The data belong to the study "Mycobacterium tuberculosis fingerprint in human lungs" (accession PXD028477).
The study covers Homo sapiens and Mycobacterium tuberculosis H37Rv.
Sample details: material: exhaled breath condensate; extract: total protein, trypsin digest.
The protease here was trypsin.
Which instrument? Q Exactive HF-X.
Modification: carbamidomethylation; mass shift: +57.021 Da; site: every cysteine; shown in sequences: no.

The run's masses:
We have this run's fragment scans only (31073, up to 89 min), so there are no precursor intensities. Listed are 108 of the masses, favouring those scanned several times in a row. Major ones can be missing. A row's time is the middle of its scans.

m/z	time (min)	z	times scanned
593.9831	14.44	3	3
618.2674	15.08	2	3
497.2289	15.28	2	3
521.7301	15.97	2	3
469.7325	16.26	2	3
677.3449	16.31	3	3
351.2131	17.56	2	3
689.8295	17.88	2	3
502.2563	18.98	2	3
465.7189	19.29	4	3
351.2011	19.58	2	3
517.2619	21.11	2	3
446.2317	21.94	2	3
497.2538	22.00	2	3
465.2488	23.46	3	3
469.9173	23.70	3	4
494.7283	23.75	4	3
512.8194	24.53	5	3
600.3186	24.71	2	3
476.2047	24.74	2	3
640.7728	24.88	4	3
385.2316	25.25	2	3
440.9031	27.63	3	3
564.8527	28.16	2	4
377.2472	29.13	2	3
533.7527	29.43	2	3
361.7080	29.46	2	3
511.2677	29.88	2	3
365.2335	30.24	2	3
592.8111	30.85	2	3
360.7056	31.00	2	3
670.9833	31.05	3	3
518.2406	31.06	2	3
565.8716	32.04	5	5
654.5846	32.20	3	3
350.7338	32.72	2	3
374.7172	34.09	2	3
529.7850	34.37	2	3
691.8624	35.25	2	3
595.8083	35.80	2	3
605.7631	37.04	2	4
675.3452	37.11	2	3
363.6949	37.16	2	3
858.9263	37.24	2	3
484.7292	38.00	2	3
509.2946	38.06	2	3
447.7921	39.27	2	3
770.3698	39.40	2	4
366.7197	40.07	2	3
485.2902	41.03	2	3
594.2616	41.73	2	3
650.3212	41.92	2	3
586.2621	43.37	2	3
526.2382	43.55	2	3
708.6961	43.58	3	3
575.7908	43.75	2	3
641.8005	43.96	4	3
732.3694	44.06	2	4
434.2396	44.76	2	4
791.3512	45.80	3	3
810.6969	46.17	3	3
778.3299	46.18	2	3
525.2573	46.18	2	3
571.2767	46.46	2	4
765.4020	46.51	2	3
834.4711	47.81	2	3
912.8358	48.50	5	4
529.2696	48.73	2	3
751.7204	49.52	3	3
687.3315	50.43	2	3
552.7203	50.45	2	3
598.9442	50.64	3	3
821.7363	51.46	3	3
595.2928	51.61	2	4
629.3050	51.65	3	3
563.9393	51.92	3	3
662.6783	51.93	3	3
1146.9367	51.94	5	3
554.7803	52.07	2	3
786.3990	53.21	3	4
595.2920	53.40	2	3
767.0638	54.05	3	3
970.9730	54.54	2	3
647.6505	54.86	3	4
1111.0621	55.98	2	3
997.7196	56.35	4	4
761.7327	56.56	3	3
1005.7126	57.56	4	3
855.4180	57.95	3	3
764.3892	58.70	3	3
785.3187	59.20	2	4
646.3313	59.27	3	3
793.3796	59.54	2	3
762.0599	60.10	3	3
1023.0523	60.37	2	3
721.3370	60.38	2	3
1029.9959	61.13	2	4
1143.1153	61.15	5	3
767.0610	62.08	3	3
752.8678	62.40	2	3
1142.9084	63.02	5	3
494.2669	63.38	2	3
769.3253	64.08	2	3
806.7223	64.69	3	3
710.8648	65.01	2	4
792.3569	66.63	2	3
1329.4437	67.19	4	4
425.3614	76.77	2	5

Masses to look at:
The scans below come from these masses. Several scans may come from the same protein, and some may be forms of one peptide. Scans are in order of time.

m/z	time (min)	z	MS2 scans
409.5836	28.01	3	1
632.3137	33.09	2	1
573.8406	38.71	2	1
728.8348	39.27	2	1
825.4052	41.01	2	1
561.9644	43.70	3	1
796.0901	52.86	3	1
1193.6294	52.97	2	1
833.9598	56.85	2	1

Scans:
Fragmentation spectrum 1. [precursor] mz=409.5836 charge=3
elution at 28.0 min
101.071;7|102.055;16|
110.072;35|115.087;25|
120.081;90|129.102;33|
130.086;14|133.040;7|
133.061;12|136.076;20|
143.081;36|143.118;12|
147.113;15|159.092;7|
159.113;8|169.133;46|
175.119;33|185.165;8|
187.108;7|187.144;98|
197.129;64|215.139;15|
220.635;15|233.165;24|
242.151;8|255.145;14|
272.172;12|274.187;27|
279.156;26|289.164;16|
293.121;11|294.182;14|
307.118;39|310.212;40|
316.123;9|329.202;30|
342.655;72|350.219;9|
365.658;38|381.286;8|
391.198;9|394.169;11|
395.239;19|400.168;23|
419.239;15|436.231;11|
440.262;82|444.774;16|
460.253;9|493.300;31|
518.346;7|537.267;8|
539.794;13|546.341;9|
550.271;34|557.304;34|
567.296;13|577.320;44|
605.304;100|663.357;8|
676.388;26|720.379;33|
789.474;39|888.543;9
Proposed sequence: AAVPVLVHPAPR (99%)
Protein: UDP-N-acetylmuramoyl-L-alanyl-D-glutamate--2,6-diaminopimelate ligase (murE, P9WJL3, Mycobacterium tuberculosis)
Peak annotations:
y1+	175.119
y2+	272.172
y4+	440.262
y4++	220.635
y5+	577.320
y5++	289.164
y6+	676.388
y7+	789.474
y7++	395.239
y8+	888.543
y8++	444.774
y9++	493.300
y9+++	329.202
b2+	143.081
b3+	242.151
y2-NH3+	255.145
a2+	115.087
int. PVL	310.212
int. LVH	350.219
int. PVLVH	546.341
imm. H	110.072

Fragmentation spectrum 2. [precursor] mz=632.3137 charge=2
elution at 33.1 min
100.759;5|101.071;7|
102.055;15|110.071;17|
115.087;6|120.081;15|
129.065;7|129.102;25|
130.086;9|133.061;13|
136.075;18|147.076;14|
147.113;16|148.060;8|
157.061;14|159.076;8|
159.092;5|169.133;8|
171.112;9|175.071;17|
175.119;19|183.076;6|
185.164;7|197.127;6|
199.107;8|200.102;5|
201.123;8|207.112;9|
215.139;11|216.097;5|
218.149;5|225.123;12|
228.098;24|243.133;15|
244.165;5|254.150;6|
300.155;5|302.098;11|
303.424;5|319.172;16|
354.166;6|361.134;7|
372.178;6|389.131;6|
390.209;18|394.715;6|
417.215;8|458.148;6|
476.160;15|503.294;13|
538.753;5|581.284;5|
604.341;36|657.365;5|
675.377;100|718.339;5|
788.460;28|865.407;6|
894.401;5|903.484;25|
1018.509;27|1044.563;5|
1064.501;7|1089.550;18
Proposed sequence: SSADDIATLAGSR (99%)
Protein: Lipoprotein LprA (lprA, P9WK55, Mycobacterium tuberculosis)
Peak annotations:
y1+	175.119
y3+	319.172
y4+	390.209
y5+	503.294
y6+	604.341
y7+	675.377
y8+	788.460
y9+	903.484
y10+	1018.509
y11+	1089.550
b2+	175.071
b4+	361.134
b5+	476.160
y7-H2O+	657.365
b2-H2O+	157.061
b3-H2O+	228.098
b5-H2O+	458.148
a2+	147.076
int. AG-CO	101.071
int. AG	129.065
int. SA	159.076
int. TL-H2O	197.127
int. TL	215.139
int. AGS	216.097
int. DIA	300.155
int. ADD	302.098
int. SADD	389.131

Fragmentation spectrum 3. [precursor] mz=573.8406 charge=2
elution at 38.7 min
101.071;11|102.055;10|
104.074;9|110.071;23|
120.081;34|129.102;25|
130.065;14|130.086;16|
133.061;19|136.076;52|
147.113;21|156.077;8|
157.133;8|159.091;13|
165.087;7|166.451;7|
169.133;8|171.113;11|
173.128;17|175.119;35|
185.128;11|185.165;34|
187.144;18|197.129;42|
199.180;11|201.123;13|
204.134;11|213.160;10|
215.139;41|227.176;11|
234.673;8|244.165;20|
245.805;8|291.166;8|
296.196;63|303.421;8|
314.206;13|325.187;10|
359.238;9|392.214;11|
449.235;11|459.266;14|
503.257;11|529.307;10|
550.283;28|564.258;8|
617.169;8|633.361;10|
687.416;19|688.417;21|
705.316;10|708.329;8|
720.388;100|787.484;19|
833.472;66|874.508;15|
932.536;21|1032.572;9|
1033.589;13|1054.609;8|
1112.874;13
Proposed sequence: LTVIGITGTSGK (99%)
Protein: UDP-N-acetylmuramoyl-L-alanyl-D-glutamate--2,6-diaminopimelate ligase (murE, P9WJL3, Mycobacterium tuberculosis)
Peak annotations:
y1+	147.113
y2+	204.134
y3+	291.166
y4+	392.214
y5+	449.235
y6+	550.283
y8+	720.388
y9+	833.472
y10+	932.536
y11+	1033.589
b2+	215.139
b3+	314.206
y1-H2O+	129.102
y1-NH3+	130.086
b2-H2O+	197.129
b3-H2O+	296.196
a2+	187.144
int. IG	171.113
int. TV-CO	173.128
int. VI-CO	185.165
int. TV	201.123
int. VI	213.160

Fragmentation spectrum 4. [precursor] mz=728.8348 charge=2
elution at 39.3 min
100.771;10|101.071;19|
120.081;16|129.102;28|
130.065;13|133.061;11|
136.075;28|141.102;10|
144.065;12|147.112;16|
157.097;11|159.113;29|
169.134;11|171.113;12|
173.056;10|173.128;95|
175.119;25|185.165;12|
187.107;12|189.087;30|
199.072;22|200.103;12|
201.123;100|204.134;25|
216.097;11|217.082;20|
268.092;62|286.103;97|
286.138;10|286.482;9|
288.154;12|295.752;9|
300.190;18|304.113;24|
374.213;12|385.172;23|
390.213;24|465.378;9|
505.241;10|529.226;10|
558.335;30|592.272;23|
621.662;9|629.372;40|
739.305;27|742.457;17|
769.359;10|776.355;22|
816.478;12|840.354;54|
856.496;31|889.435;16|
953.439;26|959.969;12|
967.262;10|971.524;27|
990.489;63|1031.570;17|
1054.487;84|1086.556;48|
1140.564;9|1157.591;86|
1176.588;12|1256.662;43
Proposed sequence: DTSVTLTM[Oxidation]SDWGK (99%)
Protein: Lipoprotein LprA (lprA, P9WK55, Mycobacterium tuberculosis)
Peak annotations:
y1+	147.112
y2+	204.134
y3+	390.213
y4+	505.241
y5+	592.272
y6+	739.305
y7+	840.354
y8+	953.439
y9+	1054.487
b2+	217.082
b3+	304.113
y1-H2O+	129.102
y2-NH3+	187.107
y7-CH4SO+	776.355
y8-CH4SO+	889.435
y9-CH4SO+	990.489
y11-CH4SO+	1176.588
b2-H2O+	199.072
b3-H2O+	286.103
b4-H2O+	385.172
a2+	189.087
int. TSV	288.154

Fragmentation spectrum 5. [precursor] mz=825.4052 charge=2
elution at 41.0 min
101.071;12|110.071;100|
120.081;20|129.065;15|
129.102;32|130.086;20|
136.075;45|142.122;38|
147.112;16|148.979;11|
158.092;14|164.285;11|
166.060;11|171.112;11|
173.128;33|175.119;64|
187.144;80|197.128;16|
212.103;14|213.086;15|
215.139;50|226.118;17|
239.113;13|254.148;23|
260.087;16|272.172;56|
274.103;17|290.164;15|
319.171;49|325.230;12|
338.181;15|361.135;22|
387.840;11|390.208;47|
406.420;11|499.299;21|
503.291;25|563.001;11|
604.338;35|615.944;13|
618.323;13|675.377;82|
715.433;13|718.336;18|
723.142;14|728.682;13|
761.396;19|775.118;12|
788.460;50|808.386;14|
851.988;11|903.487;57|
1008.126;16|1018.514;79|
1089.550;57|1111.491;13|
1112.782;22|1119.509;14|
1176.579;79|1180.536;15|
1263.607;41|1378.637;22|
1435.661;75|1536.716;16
Against scan 2, the neutral mass is about 386.18 Da heavier. The peaks in common include that scan's y4+, y5+, y6+, y7+, y8+, y9+, y10+ and y11+.
Proposed sequence: ITGN[Deamidated]SSADDIATLAGSR (99%)
Protein: Lipoprotein LprA (lprA, P9WK55, Mycobacterium tuberculosis)
Peak annotations:
y1+	175.119
y3+	319.171
y4+	390.208
y5+	503.291
y6+	604.338
y7+	675.377
y8+	788.460
y9+	903.487
y10+	1018.514
y11+	1089.550
y12+	1176.579
y13+	1263.607
y14+	1378.637
y15+	1435.661
y15++	718.336
y16+	1536.716
b2+	215.139
y1-NH3+	158.092
b2-H2O+	197.128
b3-H2O+	254.148
a2+	187.144
int. AG-CO	101.071
int. AG	129.065
int. GN[Deamidated]S	260.087
int. TGN[Deamidated]	274.103
int. TGN[Deamidated]S	361.135

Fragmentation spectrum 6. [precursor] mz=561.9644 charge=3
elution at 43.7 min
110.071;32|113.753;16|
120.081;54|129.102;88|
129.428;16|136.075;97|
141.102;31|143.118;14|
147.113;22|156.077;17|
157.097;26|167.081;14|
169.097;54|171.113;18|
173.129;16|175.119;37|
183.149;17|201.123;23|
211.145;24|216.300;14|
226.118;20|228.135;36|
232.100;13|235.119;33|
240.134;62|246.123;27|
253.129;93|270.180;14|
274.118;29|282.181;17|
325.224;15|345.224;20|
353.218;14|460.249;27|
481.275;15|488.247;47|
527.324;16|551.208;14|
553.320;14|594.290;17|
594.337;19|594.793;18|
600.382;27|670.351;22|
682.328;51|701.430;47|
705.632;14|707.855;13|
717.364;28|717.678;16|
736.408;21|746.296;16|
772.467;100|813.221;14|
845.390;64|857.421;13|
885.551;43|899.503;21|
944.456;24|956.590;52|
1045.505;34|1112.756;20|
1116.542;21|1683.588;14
Proposed sequence: GVLGGLAATVYGHPSER (99%)
Protein: UDP-N-acetylmuramoyl-L-alanyl-D-glutamate--2,6-diaminopimelate ligase (murE, P9WJL3, Mycobacterium tuberculosis)
Peak annotations:
y1+	175.119
y4+	488.247
y6+	682.328
y7+	845.390
y8+	944.456
y9+	1045.505
y10+	1116.542
y11++	594.290
y14++	707.855
b2+	157.097
b3+	270.180
a2+	129.102
int. LGG	228.135
imm. H	110.071
imm. Y	136.075
y11++ isotope	594.793
Likely co-fragmented peptide: APAIATGLALAR, charge 2, m/z 562.84; its peaks: b2+ 169.097, b3+ 240.134, b4+ 353.218, y6+ 600.382, y7+ 701.430, y8+ 772.467, y9+ 885.551, y10+ 956.590

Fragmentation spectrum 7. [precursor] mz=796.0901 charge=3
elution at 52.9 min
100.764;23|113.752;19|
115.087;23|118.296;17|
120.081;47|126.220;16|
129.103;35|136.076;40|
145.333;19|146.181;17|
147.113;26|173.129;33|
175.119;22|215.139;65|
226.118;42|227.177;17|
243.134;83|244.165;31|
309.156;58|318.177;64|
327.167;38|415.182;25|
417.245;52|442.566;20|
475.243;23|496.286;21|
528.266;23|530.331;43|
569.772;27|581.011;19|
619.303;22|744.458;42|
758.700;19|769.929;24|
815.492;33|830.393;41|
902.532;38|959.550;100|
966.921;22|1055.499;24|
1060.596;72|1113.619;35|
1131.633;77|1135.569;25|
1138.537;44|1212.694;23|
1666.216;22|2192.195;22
Proposed sequence: LEGDISNTPQTVATGSATLLVGNK (99%)
Protein: Lipoprotein LprA (lprA, P9WK55, Mycobacterium tuberculosis)
Peak annotations:
y1+	147.113
y3+	318.177
y4+	417.245
y5+	530.331
y7+	744.458
y8+	815.492
y9+	902.532
y10+	959.550
y11+	1060.596
y12+	1131.633
b2+	243.134
b4+	415.182
b5+	528.266
b8+	830.393
b10+	1055.499
y1-H2O+	129.103
y12-H2O+	1113.619
y13-H2O+	1212.694
y16-H2O++	769.929
b11-H2O+	1138.537
a2+	215.139
int. PQ	226.118
int. LL	227.177
int. TPQ-H2O	309.156
int. TPQ	327.167

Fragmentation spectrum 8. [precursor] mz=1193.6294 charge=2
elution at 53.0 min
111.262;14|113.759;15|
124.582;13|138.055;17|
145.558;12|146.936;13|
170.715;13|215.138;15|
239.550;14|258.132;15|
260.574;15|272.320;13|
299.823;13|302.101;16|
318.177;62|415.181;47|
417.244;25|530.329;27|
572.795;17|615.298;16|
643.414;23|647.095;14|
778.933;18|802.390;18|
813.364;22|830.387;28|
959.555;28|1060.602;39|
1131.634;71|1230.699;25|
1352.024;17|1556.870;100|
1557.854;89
The same neutral mass as scan 7, at another charge and at about the same time. The peaks in common include that scan's b4+, b8+, y3+, y4+, y5+, y10+, y11+ and y12+.
Proposed sequence: LEGDISNTPQTVATGSATLLVGNK (90%)
Protein: Lipoprotein LprA (lprA, P9WK55, Mycobacterium tuberculosis)
Peak annotations:
y3+	318.177
y4+	417.244
y5+	530.329
y6+	643.414
y10+	959.555
y11+	1060.602
y12+	1131.634
y13+	1230.699
y16+	1556.870
y16++	778.933
b4+	415.181
b6+	615.298
b8+	830.387
b8-NH3+	813.364
a2+	215.138
a8+	802.390

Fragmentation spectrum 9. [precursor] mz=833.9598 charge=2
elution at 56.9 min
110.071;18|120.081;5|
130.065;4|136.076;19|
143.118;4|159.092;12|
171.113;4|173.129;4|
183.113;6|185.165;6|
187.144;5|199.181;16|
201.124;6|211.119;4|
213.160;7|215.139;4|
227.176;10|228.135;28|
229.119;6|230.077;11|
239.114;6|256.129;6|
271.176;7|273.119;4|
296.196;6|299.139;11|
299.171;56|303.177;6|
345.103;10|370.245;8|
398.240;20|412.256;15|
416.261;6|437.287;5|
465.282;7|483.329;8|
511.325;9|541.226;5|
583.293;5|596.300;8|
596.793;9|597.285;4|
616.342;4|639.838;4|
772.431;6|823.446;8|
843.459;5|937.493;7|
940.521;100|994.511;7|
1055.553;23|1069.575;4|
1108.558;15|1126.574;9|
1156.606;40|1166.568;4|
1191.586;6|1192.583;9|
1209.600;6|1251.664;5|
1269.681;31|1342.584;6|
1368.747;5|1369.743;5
Proposed sequence: GAVAVLTDPAGVAEIAGR (99%)
Protein: UDP-N-acetylmuramoyl-L-alanyl-D-glutamate--2,6-diaminopimelate ligase (murE, P9WJL3, Mycobacterium tuberculosis)
Peak annotations:
y3+	303.177
y4+	416.261
y6+	616.342
y8+	772.431
y9+	843.459
y10+	940.521
y11+	1055.553
y12+	1156.606
y13+	1269.681
y14+	1368.747
b3+	228.135
b4+	299.171
b5+	398.240
b6+	511.325
b14+	1251.664
a4+	271.176
a5+	370.245
a6+	483.329
int. AV-CO	143.118
int. AV	171.113
int. VL-CO	185.165
int. LT-CO	187.144
int. VL	213.160
int. LT	215.139
y14+ isotope	1369.743

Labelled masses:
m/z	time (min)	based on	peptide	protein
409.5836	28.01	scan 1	AAVPVLVHPAPR	murE
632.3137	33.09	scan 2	SSADDIATLAGSR	lprA
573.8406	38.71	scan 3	LTVIGITGTSGK	murE
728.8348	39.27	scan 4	DTSVTLTM[Oxidation]SDWGK	lprA
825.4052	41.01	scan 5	ITGN[Deamidated]SSADDIATLAGSR	lprA
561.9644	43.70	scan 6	GVLGGLAATVYGHPSER	murE
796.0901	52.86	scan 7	LEGDISNTPQTVATGSATLLVGNK	lprA
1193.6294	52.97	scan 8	LEGDISNTPQTVATGSATLLVGNK	lprA
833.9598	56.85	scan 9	GAVAVLTDPAGVAEIAGR	murE

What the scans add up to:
- Scans 1, 3, 6 and 9: 4 peptides of UDP-N-acetylmuramoyl-L-alanyl-D-glutamate--2,6-diaminopimelate ligase (murE, P9WJL3, Mycobacterium tuberculosis). These scans cover residues 99-157 of its 535 residues.
- Scans 2, 4, 5, 7 and 8: 4 peptides of Lipoprotein LprA (lprA, P9WK55, Mycobacterium tuberculosis). These scans cover residues 81-104, 175-191 and 224-236 of its 244 residues.